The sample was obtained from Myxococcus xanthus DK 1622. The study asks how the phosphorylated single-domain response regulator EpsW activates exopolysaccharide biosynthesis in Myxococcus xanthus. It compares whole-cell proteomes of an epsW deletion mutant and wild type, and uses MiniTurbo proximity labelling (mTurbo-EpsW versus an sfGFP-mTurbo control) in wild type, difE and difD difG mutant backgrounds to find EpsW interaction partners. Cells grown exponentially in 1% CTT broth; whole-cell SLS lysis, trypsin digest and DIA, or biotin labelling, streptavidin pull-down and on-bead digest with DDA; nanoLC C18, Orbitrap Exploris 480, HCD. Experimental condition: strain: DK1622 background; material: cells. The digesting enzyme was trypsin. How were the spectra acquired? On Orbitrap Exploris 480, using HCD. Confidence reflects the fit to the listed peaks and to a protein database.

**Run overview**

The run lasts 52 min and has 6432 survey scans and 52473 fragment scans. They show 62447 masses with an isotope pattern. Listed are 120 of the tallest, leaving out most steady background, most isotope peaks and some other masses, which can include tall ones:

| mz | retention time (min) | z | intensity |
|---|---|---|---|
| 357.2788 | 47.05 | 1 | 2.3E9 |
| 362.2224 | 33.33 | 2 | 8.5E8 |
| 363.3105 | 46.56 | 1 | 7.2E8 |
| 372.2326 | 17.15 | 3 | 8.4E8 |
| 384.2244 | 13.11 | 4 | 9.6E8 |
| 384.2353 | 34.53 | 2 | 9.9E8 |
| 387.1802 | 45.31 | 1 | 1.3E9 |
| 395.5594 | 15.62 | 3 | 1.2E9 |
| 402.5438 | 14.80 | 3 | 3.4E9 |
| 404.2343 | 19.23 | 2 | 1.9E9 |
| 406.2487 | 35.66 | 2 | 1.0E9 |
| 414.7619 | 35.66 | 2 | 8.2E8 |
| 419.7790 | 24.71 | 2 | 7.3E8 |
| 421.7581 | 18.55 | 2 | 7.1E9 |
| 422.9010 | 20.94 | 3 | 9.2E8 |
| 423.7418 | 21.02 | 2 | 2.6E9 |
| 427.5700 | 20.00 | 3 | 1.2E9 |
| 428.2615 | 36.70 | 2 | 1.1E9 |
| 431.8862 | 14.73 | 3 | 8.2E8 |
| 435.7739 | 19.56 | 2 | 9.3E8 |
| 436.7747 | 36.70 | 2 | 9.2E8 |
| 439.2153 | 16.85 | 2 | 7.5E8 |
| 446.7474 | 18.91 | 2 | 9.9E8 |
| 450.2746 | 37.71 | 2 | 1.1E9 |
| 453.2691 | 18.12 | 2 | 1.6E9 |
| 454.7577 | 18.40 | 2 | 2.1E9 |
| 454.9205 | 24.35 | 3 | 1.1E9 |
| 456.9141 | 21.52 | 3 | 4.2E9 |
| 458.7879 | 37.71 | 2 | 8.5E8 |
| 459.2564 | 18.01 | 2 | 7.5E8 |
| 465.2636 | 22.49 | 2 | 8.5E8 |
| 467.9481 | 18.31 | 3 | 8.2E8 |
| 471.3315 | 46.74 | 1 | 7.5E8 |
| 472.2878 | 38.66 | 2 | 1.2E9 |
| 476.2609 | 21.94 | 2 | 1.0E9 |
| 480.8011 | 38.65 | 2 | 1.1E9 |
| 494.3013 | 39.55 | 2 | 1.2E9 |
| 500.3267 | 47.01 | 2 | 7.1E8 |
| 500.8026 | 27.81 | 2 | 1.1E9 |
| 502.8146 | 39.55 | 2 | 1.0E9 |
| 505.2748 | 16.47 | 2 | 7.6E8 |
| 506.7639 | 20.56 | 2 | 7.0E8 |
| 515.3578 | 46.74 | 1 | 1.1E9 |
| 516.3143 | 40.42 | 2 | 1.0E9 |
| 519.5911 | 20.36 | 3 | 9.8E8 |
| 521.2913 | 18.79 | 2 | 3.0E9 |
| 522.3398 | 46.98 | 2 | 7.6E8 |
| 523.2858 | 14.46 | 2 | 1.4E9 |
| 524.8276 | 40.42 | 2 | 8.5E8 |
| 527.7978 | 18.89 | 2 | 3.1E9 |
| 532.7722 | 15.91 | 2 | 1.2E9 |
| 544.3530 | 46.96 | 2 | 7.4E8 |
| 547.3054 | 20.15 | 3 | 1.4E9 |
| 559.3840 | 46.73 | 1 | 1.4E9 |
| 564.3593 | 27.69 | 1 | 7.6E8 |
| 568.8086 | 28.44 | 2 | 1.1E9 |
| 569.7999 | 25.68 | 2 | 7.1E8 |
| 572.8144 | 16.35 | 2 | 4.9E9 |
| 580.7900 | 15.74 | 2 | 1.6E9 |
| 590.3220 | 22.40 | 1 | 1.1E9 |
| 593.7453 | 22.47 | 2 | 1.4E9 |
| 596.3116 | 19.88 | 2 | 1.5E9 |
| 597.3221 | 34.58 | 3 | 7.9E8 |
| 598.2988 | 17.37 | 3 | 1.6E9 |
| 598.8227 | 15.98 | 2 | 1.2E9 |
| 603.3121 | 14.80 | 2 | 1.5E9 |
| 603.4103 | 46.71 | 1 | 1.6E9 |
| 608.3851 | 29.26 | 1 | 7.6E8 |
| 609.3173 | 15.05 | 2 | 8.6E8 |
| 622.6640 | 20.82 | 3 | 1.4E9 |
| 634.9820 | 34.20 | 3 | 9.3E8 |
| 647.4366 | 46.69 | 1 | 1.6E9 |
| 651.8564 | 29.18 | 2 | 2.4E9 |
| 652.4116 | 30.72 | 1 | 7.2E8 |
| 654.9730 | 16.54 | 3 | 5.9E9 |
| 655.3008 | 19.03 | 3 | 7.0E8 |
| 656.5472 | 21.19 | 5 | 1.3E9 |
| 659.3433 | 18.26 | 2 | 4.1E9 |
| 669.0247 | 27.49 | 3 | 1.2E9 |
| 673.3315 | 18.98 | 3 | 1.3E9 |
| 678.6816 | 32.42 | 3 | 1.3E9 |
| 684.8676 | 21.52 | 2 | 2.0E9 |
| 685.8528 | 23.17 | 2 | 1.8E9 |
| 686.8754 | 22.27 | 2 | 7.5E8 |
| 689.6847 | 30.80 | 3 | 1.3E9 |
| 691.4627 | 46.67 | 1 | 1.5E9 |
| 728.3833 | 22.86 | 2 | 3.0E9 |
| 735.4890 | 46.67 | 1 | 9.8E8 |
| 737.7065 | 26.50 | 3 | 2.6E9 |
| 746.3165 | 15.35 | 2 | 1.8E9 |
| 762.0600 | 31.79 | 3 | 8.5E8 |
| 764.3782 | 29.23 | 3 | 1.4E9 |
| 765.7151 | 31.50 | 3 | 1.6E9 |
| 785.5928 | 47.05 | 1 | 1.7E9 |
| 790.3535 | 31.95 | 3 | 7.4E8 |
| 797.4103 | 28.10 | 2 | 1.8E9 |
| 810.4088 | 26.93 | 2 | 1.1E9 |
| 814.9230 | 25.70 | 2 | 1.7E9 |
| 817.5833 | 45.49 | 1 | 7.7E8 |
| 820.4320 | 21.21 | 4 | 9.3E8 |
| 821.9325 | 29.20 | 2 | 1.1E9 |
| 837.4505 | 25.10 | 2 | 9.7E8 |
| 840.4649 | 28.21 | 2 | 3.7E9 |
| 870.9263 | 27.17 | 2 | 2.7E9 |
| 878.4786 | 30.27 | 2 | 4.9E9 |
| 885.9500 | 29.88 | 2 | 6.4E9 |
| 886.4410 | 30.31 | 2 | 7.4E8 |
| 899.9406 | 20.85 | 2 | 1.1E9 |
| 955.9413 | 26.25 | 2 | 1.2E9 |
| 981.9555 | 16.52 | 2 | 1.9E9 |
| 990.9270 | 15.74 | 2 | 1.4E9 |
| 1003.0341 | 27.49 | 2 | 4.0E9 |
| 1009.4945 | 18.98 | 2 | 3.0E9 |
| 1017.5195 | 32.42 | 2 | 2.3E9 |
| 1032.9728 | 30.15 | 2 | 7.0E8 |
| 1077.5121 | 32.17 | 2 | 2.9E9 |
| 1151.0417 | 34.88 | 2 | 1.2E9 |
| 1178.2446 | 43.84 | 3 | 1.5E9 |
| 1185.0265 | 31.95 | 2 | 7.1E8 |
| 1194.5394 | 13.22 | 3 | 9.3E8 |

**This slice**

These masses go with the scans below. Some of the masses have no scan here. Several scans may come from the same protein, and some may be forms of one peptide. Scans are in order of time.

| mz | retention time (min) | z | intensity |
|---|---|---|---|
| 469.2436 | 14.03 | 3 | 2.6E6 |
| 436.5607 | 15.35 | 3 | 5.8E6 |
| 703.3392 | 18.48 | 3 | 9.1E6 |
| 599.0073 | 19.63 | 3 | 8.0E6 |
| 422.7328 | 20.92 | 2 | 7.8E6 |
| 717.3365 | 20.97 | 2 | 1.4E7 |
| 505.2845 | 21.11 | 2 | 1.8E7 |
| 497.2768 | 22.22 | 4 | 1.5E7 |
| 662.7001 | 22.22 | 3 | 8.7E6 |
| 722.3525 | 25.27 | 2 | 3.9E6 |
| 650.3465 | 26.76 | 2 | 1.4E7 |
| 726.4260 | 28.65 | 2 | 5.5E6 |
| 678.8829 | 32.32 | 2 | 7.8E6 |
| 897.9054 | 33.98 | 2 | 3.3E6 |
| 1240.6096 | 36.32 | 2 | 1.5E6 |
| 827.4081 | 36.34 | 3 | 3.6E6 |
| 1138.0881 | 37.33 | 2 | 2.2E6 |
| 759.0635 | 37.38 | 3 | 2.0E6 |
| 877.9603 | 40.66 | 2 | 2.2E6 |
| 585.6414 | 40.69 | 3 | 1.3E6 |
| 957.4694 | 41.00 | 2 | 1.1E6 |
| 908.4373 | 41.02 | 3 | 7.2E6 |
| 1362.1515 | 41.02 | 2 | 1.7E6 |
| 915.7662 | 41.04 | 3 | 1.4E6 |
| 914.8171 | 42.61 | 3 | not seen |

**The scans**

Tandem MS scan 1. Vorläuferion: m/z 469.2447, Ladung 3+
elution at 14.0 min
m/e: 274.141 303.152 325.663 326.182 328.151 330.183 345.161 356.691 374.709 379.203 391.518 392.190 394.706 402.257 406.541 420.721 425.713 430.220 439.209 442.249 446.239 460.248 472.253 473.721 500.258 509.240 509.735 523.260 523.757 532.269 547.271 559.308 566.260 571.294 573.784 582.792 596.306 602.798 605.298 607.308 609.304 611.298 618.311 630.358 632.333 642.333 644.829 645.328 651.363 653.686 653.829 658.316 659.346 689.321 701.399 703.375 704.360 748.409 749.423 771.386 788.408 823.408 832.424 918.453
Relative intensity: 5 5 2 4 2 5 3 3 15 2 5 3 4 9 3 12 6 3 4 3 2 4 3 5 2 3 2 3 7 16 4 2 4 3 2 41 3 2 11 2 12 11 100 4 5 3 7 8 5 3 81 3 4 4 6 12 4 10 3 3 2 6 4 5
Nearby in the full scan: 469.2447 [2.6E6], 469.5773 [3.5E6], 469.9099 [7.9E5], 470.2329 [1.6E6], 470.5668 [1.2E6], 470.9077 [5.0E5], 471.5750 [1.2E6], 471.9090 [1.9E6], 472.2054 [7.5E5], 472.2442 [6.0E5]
Ions assigned: y3+ (402.257), y6++ (330.183), y7+ (788.408), y7++ (394.706), y9++ (532.269), y10++ (582.792), y11++ (618.311), y12++ (653.829), y4-NH3+ (500.258), y5-NH3+ (571.294), y6-NH3+ (642.333), y8-NH3+ (918.453), y9-H2O++ (523.260), y9-NH3++ (523.757), y10-H2O++ (573.784), y11-H2O++ (609.304), y12-H2O++ (644.829), b12-H2O++ (607.308), y12-H2O++ M+1 (645.328)
Likeliest peptide: VAATQFEAADARR, probability 99%
Protein: Aminopeptidase (MXAN_6822, Q1CXD4)

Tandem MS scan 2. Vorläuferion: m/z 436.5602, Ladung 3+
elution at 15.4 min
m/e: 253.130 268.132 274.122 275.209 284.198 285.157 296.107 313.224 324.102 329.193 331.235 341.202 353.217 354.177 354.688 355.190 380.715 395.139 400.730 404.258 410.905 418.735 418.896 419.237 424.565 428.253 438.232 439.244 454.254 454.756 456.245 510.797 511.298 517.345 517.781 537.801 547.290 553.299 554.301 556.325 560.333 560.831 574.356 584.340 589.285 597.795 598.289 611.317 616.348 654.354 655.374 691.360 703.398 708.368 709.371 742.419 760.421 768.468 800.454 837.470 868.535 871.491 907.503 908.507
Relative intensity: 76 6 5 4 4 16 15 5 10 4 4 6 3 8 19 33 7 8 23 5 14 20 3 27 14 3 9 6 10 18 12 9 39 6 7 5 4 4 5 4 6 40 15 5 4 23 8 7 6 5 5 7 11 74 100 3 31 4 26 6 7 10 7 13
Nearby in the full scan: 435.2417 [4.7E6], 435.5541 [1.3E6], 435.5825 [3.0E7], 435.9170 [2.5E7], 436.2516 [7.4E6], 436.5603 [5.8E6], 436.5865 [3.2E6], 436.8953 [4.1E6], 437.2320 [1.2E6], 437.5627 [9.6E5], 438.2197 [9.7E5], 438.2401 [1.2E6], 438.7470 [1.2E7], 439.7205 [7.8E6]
Ions assigned: y3+ (331.235), y5+ (574.356), y6+ (703.398), y7+ (800.454), y7++ (400.730), y8+ (871.491), y9++ (517.781), y10++ (597.795), b2+ (274.122), y3-H2O+ (313.224), y4-H2O+ (428.253), y10-NH3++ (589.285)
Likeliest peptide: LC[+57.0215]YAPEKDIAK, probability 90%
Protein: tRNA-cytidine(32) 2-sulfurtransferase (ttcA, Q1CZQ8)

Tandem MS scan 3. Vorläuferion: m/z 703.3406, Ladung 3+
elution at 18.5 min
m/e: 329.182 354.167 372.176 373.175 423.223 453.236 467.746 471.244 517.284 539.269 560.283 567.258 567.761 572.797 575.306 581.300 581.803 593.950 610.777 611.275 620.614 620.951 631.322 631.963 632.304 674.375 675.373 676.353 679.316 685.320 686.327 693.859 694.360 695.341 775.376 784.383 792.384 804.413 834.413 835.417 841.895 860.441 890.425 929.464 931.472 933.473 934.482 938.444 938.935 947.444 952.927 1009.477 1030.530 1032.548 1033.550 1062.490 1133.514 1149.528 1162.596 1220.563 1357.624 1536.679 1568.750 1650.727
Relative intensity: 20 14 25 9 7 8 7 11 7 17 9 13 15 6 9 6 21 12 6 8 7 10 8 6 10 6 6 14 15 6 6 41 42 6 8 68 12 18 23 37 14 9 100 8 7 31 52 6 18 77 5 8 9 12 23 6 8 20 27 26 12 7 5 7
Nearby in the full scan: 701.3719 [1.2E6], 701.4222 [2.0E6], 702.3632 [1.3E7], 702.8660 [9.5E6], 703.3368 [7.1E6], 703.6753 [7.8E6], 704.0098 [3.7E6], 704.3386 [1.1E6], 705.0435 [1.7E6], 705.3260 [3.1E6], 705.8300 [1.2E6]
Ions assigned: y5+ (575.306), y6+ (676.353), y8+ (804.413), y10+ (1062.490), y11+ (1149.528), y12+ (1220.563), y13+ (1357.624), y13++ (679.316), y15++ (784.383), y16++ (841.895), y17++ (890.425), y17+++ (593.950), y18++ (947.444), y18+++ (631.963), b3+ (329.182), y15-H2O++ (775.376), y18-H2O++ (938.444), y18-NH3++ (938.935), b9-H2O++ (471.244), int(PDPL) (423.223), int(PDPLH) (560.283), int(PDPLHA) (631.322)
Likeliest peptide: TLNPDPLHASEEGATTTEPK, probability 99%
Protein: tRNA-cytidine(32) 2-sulfurtransferase (ttcA, Q1CZQ8)

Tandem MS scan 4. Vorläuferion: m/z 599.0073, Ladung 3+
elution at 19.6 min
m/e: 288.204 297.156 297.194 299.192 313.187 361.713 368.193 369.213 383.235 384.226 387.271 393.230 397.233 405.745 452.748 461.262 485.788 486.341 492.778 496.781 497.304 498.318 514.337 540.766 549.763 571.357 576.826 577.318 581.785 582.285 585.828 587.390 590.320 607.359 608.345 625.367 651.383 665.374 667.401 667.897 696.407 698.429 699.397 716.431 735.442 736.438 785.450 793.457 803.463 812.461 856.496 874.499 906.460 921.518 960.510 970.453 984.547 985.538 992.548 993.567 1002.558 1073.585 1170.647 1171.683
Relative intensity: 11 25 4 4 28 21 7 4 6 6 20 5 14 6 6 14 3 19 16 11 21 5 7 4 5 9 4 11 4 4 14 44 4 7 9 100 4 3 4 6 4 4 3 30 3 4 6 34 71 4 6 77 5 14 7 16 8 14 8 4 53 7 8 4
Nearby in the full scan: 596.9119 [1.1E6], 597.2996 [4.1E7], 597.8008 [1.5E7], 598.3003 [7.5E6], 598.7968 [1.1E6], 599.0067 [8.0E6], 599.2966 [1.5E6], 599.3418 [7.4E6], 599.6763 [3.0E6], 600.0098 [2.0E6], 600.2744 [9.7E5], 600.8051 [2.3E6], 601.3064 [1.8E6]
Ions assigned: y2+ (288.204), y3+ (387.271), y4+ (486.341), y5+ (587.390), y6+ (716.431), y7+ (803.463), y8+ (874.499), y9+ (1002.558), y11+ (1170.647), y11++ (585.828), b3+ (297.194), b4+ (384.226), b5+ (497.304), b6+ (625.367), b6++ (313.187), b7++ (361.713), b8+ (793.457), b8++ (397.233), b9+ (921.518), b9++ (461.262), b10+ (992.548), b10++ (496.781), y6-NH3+ (699.397), y7-H2O+ (785.450), y7-H2O++ (393.230), y8-H2O+ (856.496), y9-H2O+ (984.547), y9-NH3+ (985.538), y9-H2O++ (492.778), y11-H2O++ (576.826), y11-NH3++ (577.318), b6-H2O+ (607.359), b6-NH3+ (608.345), b9-NH3++ (452.748), int(QPA) (297.156), int(PAQA) (368.193), int(PASI) (369.213)
Likeliest peptide: KPASIQPAQASETVVLR, probability 99%
Protein: Aminopeptidase (MXAN_6822, Q1CXD4)

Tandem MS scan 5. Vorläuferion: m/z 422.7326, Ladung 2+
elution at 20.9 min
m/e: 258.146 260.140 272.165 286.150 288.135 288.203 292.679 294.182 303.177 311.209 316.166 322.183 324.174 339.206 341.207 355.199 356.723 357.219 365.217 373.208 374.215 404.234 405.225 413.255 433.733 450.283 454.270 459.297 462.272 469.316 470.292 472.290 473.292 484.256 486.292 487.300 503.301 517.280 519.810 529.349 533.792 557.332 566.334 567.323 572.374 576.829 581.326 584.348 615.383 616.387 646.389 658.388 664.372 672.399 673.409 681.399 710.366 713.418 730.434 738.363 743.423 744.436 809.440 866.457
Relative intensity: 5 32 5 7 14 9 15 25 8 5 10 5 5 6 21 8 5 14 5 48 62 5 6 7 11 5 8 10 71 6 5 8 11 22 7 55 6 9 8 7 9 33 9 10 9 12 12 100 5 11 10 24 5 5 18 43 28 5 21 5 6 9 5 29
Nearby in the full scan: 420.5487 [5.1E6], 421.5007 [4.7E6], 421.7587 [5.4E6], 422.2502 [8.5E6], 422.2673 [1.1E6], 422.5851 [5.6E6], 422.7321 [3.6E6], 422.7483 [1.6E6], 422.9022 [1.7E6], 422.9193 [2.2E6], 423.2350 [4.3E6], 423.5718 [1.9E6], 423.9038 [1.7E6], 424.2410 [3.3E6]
Ions assigned: y3+ (373.208), y4+ (486.292), y5+ (557.332), y6+ (743.423), b2+ (288.135), y2-H2O+ (258.146), y3-H2O+ (355.199), a2+ (260.140)
Likeliest peptide: TWALPEK, probability 98%
Protein: Aminopeptidase (MXAN_6822, Q1CXD4)
Looks chimeric with: TVVTGVEMFRK (3+, m/z 422.90): y3+ (450.283), y4+ (581.326), y5+ (710.366), y6+ (809.440), y7+ (866.457)

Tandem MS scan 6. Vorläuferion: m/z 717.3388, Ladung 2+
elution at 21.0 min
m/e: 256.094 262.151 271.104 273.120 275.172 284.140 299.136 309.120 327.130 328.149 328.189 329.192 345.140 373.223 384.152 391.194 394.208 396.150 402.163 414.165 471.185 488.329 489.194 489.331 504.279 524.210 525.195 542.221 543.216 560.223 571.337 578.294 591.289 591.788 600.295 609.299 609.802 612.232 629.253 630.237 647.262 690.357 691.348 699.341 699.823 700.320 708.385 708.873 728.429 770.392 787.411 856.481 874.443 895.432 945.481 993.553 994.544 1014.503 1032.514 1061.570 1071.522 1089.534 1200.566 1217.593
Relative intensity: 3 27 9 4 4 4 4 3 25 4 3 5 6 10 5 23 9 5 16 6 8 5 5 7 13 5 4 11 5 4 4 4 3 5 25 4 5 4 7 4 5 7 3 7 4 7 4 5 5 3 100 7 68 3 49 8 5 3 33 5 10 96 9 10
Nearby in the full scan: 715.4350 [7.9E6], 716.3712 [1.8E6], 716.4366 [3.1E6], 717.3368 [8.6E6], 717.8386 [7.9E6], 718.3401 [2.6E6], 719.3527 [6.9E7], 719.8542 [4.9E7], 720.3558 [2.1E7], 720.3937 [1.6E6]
Ions assigned: y2+ (262.151), y3+ (391.194), y4+ (504.279), y5+ (690.357), y6+ (787.411), y6++ (394.208), y7+ (874.443), y8+ (945.481), y9+ (1032.514), y10+ (1089.534), y11+ (1217.593), y11++ (609.299), b3+ (345.140), b4+ (402.163), b5+ (489.194), b7+ (647.262), y9-H2O+ (1014.503), y10-H2O+ (1071.522), y11-NH3+ (1200.566), y11-H2O++ (600.295), b3-H2O+ (327.130), b4-H2O+ (384.152), b5-H2O+ (471.185), b6-H2O+ (542.221), b7-H2O+ (629.253), b7-NH3+ (630.237), int(QGS) (273.120), int(PW) (284.140), y11++ M+1 (609.802)
Likeliest peptide: DTQGSASPWLESR, probability 99%
Protein: tRNA-cytidine(32) 2-sulfurtransferase (ttcA, Q1CZQ8)

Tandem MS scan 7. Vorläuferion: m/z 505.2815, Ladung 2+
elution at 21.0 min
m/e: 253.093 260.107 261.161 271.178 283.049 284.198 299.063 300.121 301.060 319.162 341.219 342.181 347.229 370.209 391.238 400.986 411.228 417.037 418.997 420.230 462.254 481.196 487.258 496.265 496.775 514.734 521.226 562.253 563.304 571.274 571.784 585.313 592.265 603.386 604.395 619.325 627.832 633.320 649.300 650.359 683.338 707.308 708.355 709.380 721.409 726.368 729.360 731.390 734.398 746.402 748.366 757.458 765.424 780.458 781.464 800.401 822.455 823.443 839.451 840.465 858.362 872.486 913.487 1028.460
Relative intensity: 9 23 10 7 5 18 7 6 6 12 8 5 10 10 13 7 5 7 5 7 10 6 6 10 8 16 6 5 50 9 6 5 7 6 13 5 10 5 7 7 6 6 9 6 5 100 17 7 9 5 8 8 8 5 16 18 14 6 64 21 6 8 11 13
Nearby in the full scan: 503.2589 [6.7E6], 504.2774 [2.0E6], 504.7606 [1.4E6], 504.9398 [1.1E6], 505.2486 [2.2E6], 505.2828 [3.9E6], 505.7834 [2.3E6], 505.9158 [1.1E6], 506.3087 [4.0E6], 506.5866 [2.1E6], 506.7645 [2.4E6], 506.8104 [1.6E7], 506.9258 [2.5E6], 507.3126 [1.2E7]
Ions assigned: y3+ (347.229), y4+ (462.254), y5+ (563.304), y6+ (726.368), y7+ (839.451), y7++ (420.230), b3+ (284.198), y6-H2O+ (708.355), y7-H2O++ (411.228), int(YTDT) (481.196)
Likeliest peptide: GLLYTDTVK, probability 99%
Protein: Aminopeptidase (MXAN_6822, Q1CXD4)

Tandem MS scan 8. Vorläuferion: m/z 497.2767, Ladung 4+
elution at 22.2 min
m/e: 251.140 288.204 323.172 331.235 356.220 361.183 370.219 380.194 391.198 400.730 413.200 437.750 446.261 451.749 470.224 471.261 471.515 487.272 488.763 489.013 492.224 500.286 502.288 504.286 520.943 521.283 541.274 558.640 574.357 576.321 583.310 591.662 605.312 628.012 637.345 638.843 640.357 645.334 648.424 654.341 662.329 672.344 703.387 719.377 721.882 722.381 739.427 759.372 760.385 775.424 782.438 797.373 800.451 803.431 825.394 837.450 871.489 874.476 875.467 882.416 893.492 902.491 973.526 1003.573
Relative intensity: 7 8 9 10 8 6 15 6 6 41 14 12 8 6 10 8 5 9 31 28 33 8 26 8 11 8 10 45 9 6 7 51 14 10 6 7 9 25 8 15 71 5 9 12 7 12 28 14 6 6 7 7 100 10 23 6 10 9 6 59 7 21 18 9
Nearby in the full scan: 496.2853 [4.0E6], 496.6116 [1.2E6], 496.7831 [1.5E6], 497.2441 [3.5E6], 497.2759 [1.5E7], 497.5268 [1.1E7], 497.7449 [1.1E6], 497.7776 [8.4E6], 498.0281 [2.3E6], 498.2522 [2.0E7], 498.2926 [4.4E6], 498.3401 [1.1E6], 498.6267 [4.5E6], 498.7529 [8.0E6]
Relative to scan 2, the neutral mass is about 678.42 Da heavier. Recurring here: that scan's y3+, y5+, y7+, y7++ and y8+.
Ions assigned: y3+ (331.235), y4+ (446.261), y5+ (574.357), y7+ (800.451), y7++ (400.730), y8+ (871.489), y11++ (654.341), y13+++ (520.943), y14++ (837.450), y14+++ (558.640), y15+++ (591.662), y7-H2O+ (782.438), y11-H2O++ (645.334), int(PEKD) (470.224), int(PEKDI) (583.310)
Likeliest peptide: NVVIRPLC[+57.0215]YAPEKDIAK, probability 99%
Protein: tRNA-cytidine(32) 2-sulfurtransferase (ttcA, Q1CZQ8)
Looks chimeric with: LGYGIMDAR (2+, m/z 498.25): y3+ (361.183), b4+ (391.198), y4+ (492.224), y5+ (605.312), y6+ (662.329), y7+ (825.394), y8+ (882.416)

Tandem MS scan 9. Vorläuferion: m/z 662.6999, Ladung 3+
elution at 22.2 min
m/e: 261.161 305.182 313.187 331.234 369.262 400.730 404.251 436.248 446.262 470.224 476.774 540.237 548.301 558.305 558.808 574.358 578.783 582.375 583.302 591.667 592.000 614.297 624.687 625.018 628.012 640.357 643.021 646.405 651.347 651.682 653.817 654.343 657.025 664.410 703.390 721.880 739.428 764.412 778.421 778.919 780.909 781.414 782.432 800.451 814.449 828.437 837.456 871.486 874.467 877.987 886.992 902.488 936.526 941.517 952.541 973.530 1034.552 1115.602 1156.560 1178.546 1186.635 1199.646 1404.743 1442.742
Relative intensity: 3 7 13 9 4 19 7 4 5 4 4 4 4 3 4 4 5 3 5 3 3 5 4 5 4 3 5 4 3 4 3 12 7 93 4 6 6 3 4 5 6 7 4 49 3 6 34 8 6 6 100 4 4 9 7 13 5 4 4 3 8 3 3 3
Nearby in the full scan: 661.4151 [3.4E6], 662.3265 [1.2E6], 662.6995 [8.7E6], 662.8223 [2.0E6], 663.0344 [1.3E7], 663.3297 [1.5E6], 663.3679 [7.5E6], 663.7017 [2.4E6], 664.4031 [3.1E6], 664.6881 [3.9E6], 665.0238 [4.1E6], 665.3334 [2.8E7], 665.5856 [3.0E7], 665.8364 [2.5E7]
Same neutral mass as scan 8, at another charge and at about the same time. Recurring here: that scan's y4+, y5+, y7+, y7++, y8+, y11++, y14++ and y15+++.
Ions assigned: y3+ (331.234), y4+ (446.262), y5+ (574.358), y7+ (800.451), y7++ (400.730), y8+ (871.486), y8++ (436.248), y9+ (1034.552), y11++ (654.343), y13++ (780.909), y14++ (837.456), y15++ (886.992), y15+++ (591.667), y16++ (936.526), y16+++ (624.687), b3+ (313.187), b5+ (582.375), b8+ (952.541), b8++ (476.774), b9+ (1115.602), b9++ (558.305), b10+ (1186.635), b14++ (828.437), y15-H2O++ (877.987), prec-NH3+++ (657.025), int(VIR) (369.262), int(PEKD) (470.224), b9++ M+1 (558.808), y15+++ M+1 (592.000), y16+++ M+1 (625.018), y13++ M+1 (781.414)
Likeliest peptide: NVVIRPLC[+57.0215]YAPEKDIAK, probability 99%
Protein: tRNA-cytidine(32) 2-sulfurtransferase (ttcA, Q1CZQ8)

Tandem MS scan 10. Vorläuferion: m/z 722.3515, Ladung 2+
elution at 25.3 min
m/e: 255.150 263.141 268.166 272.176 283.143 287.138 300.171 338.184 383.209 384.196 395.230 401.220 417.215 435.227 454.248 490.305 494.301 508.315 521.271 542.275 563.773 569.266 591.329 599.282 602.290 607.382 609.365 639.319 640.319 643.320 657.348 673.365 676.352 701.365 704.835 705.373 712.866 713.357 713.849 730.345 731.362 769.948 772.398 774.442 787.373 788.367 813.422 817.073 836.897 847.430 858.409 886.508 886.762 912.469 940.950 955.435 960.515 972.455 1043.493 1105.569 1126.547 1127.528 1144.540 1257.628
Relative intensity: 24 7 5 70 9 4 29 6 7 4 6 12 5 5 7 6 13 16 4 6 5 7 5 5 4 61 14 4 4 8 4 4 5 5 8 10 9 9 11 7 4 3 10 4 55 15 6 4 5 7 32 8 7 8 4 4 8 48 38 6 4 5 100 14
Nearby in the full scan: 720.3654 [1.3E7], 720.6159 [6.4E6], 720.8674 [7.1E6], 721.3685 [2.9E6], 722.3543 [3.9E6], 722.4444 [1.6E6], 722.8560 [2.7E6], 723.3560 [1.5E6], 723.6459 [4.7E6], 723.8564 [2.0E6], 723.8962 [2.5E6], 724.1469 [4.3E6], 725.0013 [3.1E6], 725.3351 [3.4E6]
Ions assigned: y2+ (338.184), y4+ (542.275), y5+ (643.320), y6+ (730.345), y7+ (787.373), y8+ (858.409), y9+ (972.455), y10+ (1043.493), y11+ (1144.540), y12+ (1257.628), b2+ (300.171), b3+ (401.220), y9-NH3+ (955.435), y11-H2O+ (1126.547), y11-NH3+ (1127.528), y11-H2O++ (563.773), b3-H2O+ (383.209), b4-H2O+ (454.248), b5-NH3+ (569.266), b6-H2O+ (639.319), b6-NH3+ (640.319), a2+ (272.176), prec-H2O++ (713.357), prec-NH3++ (713.849), int(TAN) (287.138)
Likeliest peptide: WLTANAGSTGFYR, probability 99%
Protein: Aminopeptidase (MXAN_6822, Q1CXD4)

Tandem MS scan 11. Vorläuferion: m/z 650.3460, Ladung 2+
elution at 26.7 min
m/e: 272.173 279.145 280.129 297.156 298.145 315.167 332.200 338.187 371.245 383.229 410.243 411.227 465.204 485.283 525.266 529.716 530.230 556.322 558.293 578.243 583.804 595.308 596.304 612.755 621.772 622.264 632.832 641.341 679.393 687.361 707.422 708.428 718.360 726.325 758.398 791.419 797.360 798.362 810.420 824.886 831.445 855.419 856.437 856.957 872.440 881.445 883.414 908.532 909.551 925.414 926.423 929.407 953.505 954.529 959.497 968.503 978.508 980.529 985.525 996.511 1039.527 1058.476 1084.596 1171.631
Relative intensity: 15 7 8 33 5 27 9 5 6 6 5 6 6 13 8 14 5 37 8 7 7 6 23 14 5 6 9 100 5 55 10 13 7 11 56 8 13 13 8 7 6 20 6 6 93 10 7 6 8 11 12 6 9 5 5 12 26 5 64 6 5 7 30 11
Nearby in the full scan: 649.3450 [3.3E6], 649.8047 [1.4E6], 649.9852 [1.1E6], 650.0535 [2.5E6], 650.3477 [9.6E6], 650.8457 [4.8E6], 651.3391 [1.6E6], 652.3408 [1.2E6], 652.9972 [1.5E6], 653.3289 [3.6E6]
Ions assigned: y2+ (272.173), y3+ (371.245), y4+ (485.283), y5+ (556.322), y6+ (687.361), y7+ (758.398), y8+ (872.440), y9+ (985.525), y10+ (1084.596), y11+ (1171.631), b3+ (315.167), y8-NH3+ (855.419), y9-NH3+ (968.503), b3-H2O+ (297.156), b3-NH3+ (298.145), b4-H2O+ (410.243), b4-NH3+ (411.227), b5-NH3+ (525.266), b6-NH3+ (596.304), b11-H2O++ (583.804), prec-H2O++ (641.341)
Likeliest peptide: QSVLNAMANVRP, probability 99%
Protein: tRNA-cytidine(32) 2-sulfurtransferase (ttcA, Q1CZQ8)

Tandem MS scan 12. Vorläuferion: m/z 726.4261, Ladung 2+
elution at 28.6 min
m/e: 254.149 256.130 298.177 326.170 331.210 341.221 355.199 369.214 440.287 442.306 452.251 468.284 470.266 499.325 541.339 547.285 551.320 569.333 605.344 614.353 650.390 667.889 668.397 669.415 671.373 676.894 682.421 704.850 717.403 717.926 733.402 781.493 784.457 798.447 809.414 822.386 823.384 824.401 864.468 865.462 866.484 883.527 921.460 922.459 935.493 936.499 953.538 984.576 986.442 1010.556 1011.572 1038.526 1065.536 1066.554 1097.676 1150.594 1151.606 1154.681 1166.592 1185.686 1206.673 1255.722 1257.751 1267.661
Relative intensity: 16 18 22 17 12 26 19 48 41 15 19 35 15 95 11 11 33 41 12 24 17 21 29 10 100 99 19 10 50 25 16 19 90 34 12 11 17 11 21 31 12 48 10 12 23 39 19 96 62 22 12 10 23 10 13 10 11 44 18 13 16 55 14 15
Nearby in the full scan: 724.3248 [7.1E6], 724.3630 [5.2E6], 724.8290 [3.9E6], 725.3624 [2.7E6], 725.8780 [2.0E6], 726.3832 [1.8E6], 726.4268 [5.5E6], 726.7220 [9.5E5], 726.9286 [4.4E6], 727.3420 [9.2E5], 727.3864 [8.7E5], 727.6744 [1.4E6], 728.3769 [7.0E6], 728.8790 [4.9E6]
Ions assigned: y4+ (442.306), y5+ (499.325), y6+ (614.353), y7+ (671.373), y8+ (784.457), y9+ (883.527), y10+ (984.576), y12+ (1154.681), y13+ (1255.722), y14++ (676.894), b3+ (298.177), b4+ (355.199), b5+ (468.284), b6+ (569.333), b7+ (668.397), b8+ (781.493), b10+ (953.538), b11+ (1010.556), b13+ (1206.673), y14-H2O++ (667.889), b6-H2O+ (551.320), b7-H2O+ (650.390), b10-NH3+ (936.499), a5+ (440.287), a6+ (541.339), int(GPV) (254.149), int(PTG) (256.130), int(PTGL) (369.214)
Likeliest peptide: VPTGLTVLGN[+0.9840]GPVVK, probability 99%
Protein: Aminopeptidase (MXAN_6822, Q1CXD4)

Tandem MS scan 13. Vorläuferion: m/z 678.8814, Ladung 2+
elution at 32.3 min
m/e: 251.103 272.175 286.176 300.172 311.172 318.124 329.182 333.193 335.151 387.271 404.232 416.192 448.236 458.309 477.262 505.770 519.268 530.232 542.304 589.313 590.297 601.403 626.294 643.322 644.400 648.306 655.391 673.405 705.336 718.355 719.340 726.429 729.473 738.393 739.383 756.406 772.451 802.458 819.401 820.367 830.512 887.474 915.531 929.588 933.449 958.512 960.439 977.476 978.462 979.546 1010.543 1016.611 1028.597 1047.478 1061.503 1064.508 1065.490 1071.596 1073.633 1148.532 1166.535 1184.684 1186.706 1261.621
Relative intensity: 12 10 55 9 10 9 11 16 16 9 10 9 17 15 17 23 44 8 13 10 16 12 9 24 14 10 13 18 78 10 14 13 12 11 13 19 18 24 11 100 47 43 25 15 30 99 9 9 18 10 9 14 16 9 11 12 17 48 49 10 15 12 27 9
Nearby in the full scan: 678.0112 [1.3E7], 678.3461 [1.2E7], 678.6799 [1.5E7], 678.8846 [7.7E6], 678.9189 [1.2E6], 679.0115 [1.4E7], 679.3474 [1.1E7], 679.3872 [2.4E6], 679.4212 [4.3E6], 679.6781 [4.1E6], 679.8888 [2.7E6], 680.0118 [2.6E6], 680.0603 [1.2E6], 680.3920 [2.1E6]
Ions assigned: y3+ (387.271), y4+ (458.309), y6+ (772.451), y7+ (887.474), y8+ (958.512), y9+ (1071.596), y10+ (1184.684), b3+ (286.176)
Likeliest peptide: TALLADQWALVR, probability 90%
Protein: Aminopeptidase (MXAN_6822, Q1CXD4)
Looks chimeric with: INTQWLLTSGTTEANAWK (3+, m/z 678.68): b3+ (329.182), y2+ (333.193), y3+ (404.232), y5+ (589.313), b5+ (643.322), y6+ (718.355), b6+ (756.406), y7+ (819.401), y9+ (977.476), y10+ (1064.508)

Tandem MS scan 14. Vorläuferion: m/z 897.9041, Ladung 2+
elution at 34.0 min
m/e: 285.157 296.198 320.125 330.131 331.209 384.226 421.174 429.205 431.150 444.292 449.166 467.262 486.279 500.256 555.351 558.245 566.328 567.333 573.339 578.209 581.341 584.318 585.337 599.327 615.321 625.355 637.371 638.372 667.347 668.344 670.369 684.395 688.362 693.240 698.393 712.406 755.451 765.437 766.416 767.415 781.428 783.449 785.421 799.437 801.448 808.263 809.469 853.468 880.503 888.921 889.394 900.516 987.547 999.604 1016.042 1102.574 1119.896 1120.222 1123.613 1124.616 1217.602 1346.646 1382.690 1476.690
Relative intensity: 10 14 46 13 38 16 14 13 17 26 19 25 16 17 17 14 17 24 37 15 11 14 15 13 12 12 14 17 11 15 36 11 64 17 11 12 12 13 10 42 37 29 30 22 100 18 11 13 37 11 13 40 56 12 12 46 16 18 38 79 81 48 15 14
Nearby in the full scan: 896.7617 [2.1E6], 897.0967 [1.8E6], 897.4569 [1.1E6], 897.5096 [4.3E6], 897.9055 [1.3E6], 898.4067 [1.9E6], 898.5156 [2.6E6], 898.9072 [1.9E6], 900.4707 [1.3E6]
Ions assigned: y3+ (331.209), y4+ (444.292), y5+ (573.339), y6+ (688.362), y7+ (801.448), y8+ (900.516), y9+ (987.547), y10+ (1102.574), y11+ (1217.602), y12+ (1346.646), b3+ (320.125), b4+ (449.166), b5+ (578.209), b6+ (693.240), b7+ (808.263), a4+ (421.174), prec-NH3++ (889.394)
Likeliest peptide: FGDEEDDSVLDELVGR, probability 99%
Protein: Aminopeptidase (MXAN_6822, Q1CXD4)

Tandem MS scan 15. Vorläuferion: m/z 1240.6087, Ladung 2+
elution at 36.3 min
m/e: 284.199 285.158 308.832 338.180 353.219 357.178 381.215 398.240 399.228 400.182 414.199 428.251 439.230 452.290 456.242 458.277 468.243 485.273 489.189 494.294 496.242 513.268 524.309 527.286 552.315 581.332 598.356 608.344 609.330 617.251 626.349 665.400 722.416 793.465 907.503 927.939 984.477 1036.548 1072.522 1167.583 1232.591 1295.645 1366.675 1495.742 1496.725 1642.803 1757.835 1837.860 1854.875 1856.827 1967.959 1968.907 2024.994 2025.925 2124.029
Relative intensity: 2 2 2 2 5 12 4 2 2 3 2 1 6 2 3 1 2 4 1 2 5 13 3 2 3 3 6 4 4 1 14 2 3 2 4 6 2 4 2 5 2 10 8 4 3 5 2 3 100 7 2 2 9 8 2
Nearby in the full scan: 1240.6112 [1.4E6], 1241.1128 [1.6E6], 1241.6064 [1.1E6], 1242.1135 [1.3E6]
Ions assigned: y2+ (338.180), y3+ (439.230), y4+ (552.315), y5+ (665.400), y6+ (722.416), y7+ (793.465), y8+ (907.503), y9+ (1036.548), y10+ (1167.583), y12+ (1295.645), y13+ (1366.675), y14+ (1495.742), y15+ (1642.803), y16+ (1757.835), y17+ (1854.875), y17++ (927.939), y18+ (1967.959), y18++ (984.477), y19+ (2024.994), y20+ (2124.029), b3+ (357.178), b4+ (456.242), b5+ (513.268), b6+ (626.349), y17-NH3+ (1837.860), b5-NH3+ (496.242), b6-H2O+ (608.344), b6-NH3+ (609.330), a4+ (428.251), a5+ (485.273), a6+ (598.356), int(GLI) (284.199), int(QVG) (285.158), int(QVGI) (398.240), int(DQVG) (400.182)
Likeliest peptide: LDQVGIPDFEAGAMENAGLITYR, probability 99%
Protein: Aminopeptidase (MXAN_6822, Q1CXD4)

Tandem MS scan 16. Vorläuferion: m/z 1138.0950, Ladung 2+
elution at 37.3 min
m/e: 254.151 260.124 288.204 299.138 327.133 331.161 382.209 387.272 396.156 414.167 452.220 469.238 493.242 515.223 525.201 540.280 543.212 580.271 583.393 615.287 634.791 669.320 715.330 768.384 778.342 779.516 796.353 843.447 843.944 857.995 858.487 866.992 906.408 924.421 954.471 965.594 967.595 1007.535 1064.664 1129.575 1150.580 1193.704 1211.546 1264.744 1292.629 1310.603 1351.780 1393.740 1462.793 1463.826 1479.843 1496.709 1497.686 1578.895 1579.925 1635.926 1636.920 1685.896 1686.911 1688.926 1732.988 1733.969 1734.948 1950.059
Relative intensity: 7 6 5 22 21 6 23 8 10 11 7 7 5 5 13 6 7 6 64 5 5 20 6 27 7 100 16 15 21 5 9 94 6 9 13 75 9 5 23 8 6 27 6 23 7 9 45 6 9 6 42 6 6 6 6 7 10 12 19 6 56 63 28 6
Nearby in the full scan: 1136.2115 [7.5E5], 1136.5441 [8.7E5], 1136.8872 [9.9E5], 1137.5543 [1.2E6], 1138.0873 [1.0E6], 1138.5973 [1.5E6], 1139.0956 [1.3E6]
Ions assigned: y2+ (288.204), y3+ (387.272), y5+ (583.393), y7+ (779.516), y8+ (965.594), y9+ (1064.664), y10+ (1193.704), y11+ (1264.744), y12+ (1351.780), y13+ (1479.843), y14+ (1578.895), y15+ (1635.926), y16+ (1732.988), y16++ (866.992), b2+ (327.133), b3+ (414.167), b4+ (543.212), b7+ (796.353), b8+ (924.421), b12+ (1310.603), y13-NH3+ (1462.793), y16-H2O++ (857.995), y16-NH3++ (858.487), b3-H2O+ (396.156), b4-H2O+ (525.201), b7-H2O+ (778.342), b8-H2O+ (906.408), a2+ (299.138), prec-NH3++ (1129.575), int(PGV) (254.151), int(PGVQ) (382.209), int(PGVQS) (469.238), int(PGVQSA) (540.280), y15+ M+1 (1636.920)
Likeliest peptide: YYSEPGVQSAEVWPVPVVLR, probability 99%
Protein: Aminopeptidase (MXAN_6822, Q1CXD4)

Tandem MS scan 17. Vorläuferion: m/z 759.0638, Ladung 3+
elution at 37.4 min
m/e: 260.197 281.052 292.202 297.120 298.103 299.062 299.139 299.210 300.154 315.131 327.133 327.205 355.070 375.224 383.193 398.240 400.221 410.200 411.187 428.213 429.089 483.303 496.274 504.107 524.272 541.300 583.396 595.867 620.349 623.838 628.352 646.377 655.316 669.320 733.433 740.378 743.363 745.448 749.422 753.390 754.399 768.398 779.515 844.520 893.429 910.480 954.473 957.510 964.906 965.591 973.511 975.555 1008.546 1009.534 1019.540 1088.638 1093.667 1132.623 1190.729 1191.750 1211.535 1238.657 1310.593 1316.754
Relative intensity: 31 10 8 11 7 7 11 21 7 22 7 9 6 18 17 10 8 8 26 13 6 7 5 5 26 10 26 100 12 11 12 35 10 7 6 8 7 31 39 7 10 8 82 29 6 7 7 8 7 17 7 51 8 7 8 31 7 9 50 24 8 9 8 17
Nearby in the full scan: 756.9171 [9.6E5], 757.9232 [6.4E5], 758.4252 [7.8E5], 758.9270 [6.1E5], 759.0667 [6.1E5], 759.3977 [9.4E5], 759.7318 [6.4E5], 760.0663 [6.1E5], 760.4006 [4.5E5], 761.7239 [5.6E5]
Ions assigned: y5+ (583.396), y5++ (292.202), y7+ (779.515), y8+ (965.591), y8++ (483.303), b11+ (1211.535), b12+ (1310.593), prec-NH3+++ (753.390)
Likeliest peptide: FYSEPGVQSSEVWPVPVVLR, probability 55%; or YYSEPGVQSAEVWPVPVVLR, probability 5%
The evidence is split between these peptides.

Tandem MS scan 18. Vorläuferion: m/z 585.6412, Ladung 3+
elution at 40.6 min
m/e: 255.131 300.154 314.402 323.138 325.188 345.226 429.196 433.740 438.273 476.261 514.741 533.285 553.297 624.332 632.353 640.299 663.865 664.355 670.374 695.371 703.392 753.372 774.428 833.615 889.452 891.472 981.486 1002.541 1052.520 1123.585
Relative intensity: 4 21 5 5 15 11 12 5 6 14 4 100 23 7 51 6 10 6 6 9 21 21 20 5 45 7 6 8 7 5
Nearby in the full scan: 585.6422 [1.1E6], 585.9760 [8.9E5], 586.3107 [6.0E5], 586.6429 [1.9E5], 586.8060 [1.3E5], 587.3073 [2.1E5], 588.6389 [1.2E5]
Ions assigned: y3+ (345.226), y4+ (476.261), y5+ (533.285), y6+ (632.353), y7+ (703.392), y8+ (774.428), y9+ (889.452), y10+ (1002.541), y13++ (663.865), b3+ (300.154), b4+ (429.196), b6+ (640.299), b7+ (753.372), b9+ (981.486), b10+ (1052.520), int(PNL) (325.188), int(PNLL) (438.273), int(PNLLD) (553.297), int(PNLLDA) (624.332)
Likeliest peptide: DALEPNLLDAAVGMVAR, probability 99%
Protein: Aminopeptidase (MXAN_6822, Q1CXD4)

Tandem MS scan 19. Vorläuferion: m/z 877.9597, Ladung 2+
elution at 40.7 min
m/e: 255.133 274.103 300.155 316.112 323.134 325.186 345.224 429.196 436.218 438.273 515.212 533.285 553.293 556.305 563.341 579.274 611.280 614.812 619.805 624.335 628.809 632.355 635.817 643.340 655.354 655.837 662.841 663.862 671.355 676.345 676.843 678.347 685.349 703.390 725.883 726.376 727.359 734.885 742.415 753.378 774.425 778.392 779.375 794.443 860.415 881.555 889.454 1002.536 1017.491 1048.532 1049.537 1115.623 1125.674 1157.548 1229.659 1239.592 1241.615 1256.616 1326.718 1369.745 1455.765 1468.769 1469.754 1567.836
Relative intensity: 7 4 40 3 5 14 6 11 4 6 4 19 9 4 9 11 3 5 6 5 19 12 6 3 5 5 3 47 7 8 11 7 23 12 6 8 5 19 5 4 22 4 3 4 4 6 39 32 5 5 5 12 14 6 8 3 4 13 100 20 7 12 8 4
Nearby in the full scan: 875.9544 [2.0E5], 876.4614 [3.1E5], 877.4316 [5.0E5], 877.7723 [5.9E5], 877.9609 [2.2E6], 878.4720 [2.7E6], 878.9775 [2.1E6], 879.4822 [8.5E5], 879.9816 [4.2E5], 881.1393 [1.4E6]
Same neutral mass as scan 18, at another charge and at about the same time. Recurring here: scan 18's y3+, y5+, y6+, y7+, y8+, y9+, y10+ and y13++.
Ions assigned: y3+ (345.224), y5+ (533.285), y6+ (632.355), y7+ (703.390), y8+ (774.425), y9+ (889.454), y10+ (1002.536), y11+ (1115.623), y12+ (1229.659), y13+ (1326.718), y13++ (663.862), y14+ (1455.765), b3+ (300.155), b4+ (429.196), b7+ (753.378), y13-NH3++ (655.354), int(PNL) (325.186), int(PNLL) (438.273), int(PNLLD) (553.293), int(PNLLDA) (624.335)
Likeliest peptide: DALEPNLLDAAVGMVAR, probability 99%
Protein: Aminopeptidase (MXAN_6822, Q1CXD4)
Looks chimeric with: VKEAQSVNEGDVLVVLG (2+, m/z 878.48): b5+ (556.305), b6+ (643.340), b11+ (1157.548), b12+ (1256.616), b14+ (1468.769), b15+ (1567.836)

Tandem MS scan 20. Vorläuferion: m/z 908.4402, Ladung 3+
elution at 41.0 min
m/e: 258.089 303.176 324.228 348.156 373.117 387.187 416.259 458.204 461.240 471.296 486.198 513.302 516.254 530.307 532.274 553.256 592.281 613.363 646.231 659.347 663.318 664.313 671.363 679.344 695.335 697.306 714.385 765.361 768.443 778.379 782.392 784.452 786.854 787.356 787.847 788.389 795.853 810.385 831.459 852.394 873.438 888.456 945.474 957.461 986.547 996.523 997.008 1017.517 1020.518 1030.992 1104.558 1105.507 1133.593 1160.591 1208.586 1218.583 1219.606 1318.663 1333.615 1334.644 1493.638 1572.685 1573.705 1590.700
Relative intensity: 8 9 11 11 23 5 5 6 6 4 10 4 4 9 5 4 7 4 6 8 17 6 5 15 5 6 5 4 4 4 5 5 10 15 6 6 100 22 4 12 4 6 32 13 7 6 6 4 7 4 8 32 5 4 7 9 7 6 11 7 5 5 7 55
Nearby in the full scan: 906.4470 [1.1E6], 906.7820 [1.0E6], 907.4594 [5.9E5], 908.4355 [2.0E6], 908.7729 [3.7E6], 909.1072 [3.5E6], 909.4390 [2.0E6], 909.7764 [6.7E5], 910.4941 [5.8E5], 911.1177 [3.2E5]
Ions assigned: y2+ (303.176), y3+ (416.259), y4+ (530.307), y5+ (659.347), y7+ (888.456), y8+ (945.474), y9+ (1105.507), y9++ (553.256), y10+ (1218.583), y11+ (1333.615), y12+ (1493.638), y13+ (1590.700), y13++ (795.853), y14++ (852.394), y16++ (957.461), y17++ (1030.992), b3+ (348.156), b4+ (461.240), b5+ (592.281), b6+ (663.318), b7+ (810.385), b9+ (1020.518), b10+ (1133.593), y13-H2O+ (1572.685), y13-H2O++ (786.854), a7+ (782.392), int(PC[+57.0215]) (258.089), int(PII) (324.228), int(PC[+57.0215]D) (373.117), int(FPII) (471.296), int(IPC[+57.0215]D) (486.198), int(PC[+57.0215]DLC[+57.0215]) (646.231), y13-H2O++ M+1 (787.356)
Likeliest peptide: FAELMAFPIIPC[+57.0215]DLC[+57.0215]GTQENLQR, probability 99%
Protein: tRNA-cytidine(32) 2-sulfurtransferase (ttcA, Q1CZQ8)

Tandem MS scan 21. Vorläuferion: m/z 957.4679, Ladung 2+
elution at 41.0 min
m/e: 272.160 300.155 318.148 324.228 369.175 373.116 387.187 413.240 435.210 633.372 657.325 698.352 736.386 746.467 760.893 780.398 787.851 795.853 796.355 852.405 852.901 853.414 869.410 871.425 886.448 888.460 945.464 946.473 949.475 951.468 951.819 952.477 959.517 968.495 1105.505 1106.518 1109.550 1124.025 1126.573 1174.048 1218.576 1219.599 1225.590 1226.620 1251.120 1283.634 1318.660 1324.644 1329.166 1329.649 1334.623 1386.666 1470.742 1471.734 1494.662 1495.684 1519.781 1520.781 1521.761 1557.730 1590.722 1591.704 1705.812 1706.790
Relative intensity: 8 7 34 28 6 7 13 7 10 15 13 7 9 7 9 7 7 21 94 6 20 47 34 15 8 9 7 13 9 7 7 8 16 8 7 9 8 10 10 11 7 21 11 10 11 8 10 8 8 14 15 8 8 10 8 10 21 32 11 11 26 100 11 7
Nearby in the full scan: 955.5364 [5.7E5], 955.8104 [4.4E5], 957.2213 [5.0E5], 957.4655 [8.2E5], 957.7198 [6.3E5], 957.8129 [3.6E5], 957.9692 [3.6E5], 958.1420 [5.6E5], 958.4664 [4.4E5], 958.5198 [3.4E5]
Against scan 20, the neutral mass is about 809.38 Da lighter. Shared peaks include that scan's y7+, y8+, y9+, y10+, y13+, y13++ and y14++.
Ions assigned: y7+ (888.460), y8+ (945.464), y9+ (1105.505), y10+ (1218.576), y13+ (1590.722), y13++ (795.853), y14++ (852.405), b3+ (324.228), y7-NH3+ (871.425), y9+ M+1 (1106.518)
Likeliest peptide: PIIPC[+57.0215]DLC[+57.0215]GTQENLQR, probability 85%
Protein: tRNA-cytidine(32) 2-sulfurtransferase (ttcA, Q1CZQ8)

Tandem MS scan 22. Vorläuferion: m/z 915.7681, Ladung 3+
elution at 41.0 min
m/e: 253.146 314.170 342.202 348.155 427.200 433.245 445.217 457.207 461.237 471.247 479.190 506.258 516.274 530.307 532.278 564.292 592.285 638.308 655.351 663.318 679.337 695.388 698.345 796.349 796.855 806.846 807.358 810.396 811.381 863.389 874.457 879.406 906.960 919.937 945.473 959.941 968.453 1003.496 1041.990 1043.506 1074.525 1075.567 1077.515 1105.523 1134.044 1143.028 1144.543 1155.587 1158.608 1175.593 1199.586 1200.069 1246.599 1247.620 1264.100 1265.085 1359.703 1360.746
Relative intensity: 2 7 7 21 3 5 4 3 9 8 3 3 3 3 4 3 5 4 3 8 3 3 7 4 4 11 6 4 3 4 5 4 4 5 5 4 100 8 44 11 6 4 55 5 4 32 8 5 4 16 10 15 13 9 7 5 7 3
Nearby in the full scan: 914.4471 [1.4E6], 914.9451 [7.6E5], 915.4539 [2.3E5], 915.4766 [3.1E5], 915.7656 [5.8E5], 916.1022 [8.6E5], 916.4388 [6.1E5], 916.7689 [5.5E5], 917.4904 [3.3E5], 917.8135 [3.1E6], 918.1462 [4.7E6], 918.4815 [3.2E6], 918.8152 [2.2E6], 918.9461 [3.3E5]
Compared with scan 20, this peptide measures about 21.98 Da heavier. Recurring here: that scan's b3+, b4+, b5+, b6+, b7+, y4+, y8+ and y9+. Shifted by that mass, divided by the ion's charge: that scan's y13++ to 806.846, y14++ to 863.389, y16++ to 968.453, y17++ to 1041.990.
Ions assigned: y4+ (530.307), y8+ (945.473), y9+ (1105.523), y13++ (806.846), y14++ (863.389), y15++ (919.937), y16++ (968.453), y17++ (1041.990), y18++ (1077.515), y19++ (1143.028), y20++ (1199.586), y21++ (1264.100), b3+ (348.155), b4+ (461.237), b5+ (592.285), b6+ (663.318), b7+ (810.396), y16-NH3++ (959.941), y19-H2O++ (1134.044), a4+ (433.245), int(AEL) (314.170)
Likeliest peptide: FAELMAFPIIPC[+57.0215]DLC[+57.0215]GTQENLQR + a sodium ion in place of a proton (+21.982 Da) (site open), probability 90%
Protein: tRNA-cytidine(32) 2-sulfurtransferase (ttcA, Q1CZQ8)

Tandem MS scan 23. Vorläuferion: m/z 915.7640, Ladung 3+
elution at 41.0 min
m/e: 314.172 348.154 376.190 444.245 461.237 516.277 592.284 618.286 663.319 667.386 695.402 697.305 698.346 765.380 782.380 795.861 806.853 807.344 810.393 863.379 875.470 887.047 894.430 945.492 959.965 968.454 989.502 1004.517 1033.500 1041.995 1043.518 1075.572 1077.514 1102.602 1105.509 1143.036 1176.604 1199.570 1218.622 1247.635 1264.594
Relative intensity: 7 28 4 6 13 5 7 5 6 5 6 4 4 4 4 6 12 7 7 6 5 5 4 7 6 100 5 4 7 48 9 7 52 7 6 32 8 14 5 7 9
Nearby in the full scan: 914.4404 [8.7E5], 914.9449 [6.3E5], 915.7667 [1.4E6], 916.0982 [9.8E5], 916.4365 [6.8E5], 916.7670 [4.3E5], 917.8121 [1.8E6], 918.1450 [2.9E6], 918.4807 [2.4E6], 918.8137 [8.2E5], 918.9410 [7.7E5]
Ions assigned: y8+ (945.492), y9+ (1105.509), y13++ (806.853), y14++ (863.379), y16++ (968.454), y17++ (1041.995), y18++ (1077.514), y19++ (1143.036), y20++ (1199.570), b3+ (348.154), b4+ (461.237), b5+ (592.284), b6+ (663.319), b7+ (810.393), int(AEL) (314.172)
Likeliest peptide: FAELMAFPIIPC[+57.0215]DLC[+57.0215]GTQENLQR with a sodium ion in place of a proton (+21.982 Da) (unlocalised), probability 40%
Protein: tRNA-cytidine(32) 2-sulfurtransferase (ttcA, Q1CZQ8), if the peptide is right

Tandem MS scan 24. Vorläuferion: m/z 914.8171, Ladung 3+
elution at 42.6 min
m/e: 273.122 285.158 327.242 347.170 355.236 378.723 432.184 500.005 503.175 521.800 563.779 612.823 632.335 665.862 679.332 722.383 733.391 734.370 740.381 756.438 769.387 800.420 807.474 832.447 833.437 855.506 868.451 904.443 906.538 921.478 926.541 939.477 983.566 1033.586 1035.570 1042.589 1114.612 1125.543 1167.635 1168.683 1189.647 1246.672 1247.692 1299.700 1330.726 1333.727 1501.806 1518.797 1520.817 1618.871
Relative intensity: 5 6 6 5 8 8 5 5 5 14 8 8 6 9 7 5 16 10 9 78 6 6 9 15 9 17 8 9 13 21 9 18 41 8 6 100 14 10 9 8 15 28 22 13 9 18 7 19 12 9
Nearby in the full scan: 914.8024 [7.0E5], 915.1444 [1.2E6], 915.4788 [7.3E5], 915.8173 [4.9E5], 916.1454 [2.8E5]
Ions assigned: y3+ (347.170), y6+ (632.335), y7+ (733.391), y8+ (832.447), y10+ (1042.589), y10++ (521.800), y11+ (1189.647), y12+ (1246.672), y13+ (1333.727), y15+ (1518.797), b8+ (868.451), b9+ (939.477), b10+ (1125.543), y14-H2O++ (722.383), y16-H2O++ (800.420), b6-NH3+ (679.332), b9-H2O+ (921.478), int(GQS) (273.122), int(VGQ) (285.158)
Likeliest peptide: QPVEELATAWVGQSGFPLVTATLDGR, probability 90%
Protein: Aminopeptidase (MXAN_6822, Q1CXD4)

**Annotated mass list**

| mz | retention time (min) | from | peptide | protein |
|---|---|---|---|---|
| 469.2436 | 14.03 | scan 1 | VAATQFEAADARR | Aminopeptidase (Q1CXD4) |
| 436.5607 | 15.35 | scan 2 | LC[+57.0215]YAPEKDIAK | ttcA |
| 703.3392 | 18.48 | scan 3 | TLNPDPLHASEEGATTTEPK | ttcA |
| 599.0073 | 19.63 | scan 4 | KPASIQPAQASETVVLR | Aminopeptidase (Q1CXD4) |
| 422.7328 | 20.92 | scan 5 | TWALPEK | Aminopeptidase (Q1CXD4) |
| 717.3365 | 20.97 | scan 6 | DTQGSASPWLESR | ttcA |
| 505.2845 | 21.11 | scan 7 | GLLYTDTVK | Aminopeptidase (Q1CXD4) |
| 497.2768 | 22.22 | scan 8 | NVVIRPLC[+57.0215]YAPEKDIAK | ttcA |
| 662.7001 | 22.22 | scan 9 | NVVIRPLC[+57.0215]YAPEKDIAK | ttcA |
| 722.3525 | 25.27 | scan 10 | WLTANAGSTGFYR | Aminopeptidase (Q1CXD4) |
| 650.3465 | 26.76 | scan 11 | QSVLNAMANVRP | ttcA |
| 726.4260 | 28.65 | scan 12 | VPTGLTVLGN[+0.9840]GPVVK | Aminopeptidase (Q1CXD4) |
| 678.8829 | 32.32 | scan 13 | TALLADQWALVR | Aminopeptidase (Q1CXD4) |
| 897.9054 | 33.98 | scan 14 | FGDEEDDSVLDELVGR | Aminopeptidase (Q1CXD4) |
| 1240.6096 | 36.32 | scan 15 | LDQVGIPDFEAGAMENAGLITYR | Aminopeptidase (Q1CXD4) |
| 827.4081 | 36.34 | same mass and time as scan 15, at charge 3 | LDQVGIPDFEAGAMENAGLITYR | Aminopeptidase (Q1CXD4) |
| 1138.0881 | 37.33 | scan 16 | YYSEPGVQSAEVWPVPVVLR | Aminopeptidase (Q1CXD4) |
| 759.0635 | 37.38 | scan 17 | FYSEPGVQSSEVWPVPVVLR (uncertain) | - |
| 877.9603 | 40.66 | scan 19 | DALEPNLLDAAVGMVAR | Aminopeptidase (Q1CXD4) |
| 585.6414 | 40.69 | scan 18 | DALEPNLLDAAVGMVAR | Aminopeptidase (Q1CXD4) |
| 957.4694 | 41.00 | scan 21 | PIIPC[+57.0215]DLC[+57.0215]GTQENLQR | ttcA |
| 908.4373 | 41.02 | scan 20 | FAELMAFPIIPC[+57.0215]DLC[+57.0215]GTQENLQR | ttcA |
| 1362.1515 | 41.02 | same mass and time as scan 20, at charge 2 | FAELMAFPIIPC[+57.0215]DLC[+57.0215]GTQENLQR | ttcA |
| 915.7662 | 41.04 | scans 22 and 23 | FAELMAFPIIPC[+57.0215]DLC[+57.0215]GTQENLQR plus a sodium ion in place of a proton (+21.982 Da), site not determined | ttcA |
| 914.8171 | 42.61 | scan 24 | QPVEELATAWVGQSGFPLVTATLDGR | Aminopeptidase (Q1CXD4) |

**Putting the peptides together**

- Scans 1, 4, 5, 7, 10, 12, 13, 14, 15, 16, 18, 19 and 24: 12 peptides of Aminopeptidase (MXAN_6822, Q1CXD4). These scans cover residues 73-89, 122-134, 154-168, 213-219, 250-272, 432-457, 466-485, 516-528, 552-563, 579-594, 675-691 and 735-743 of its 850 residues.
- Scans 2, 3, 6, 8, 9, 11, 20, 21 and 22: 7 peptides of tRNA-cytidine(32) 2-sulfurtransferase (ttcA, Q1CZQ8). These scans cover residues 175-214, 233-244 and 251-283 of its 284 residues. Scan 23 may belong here too.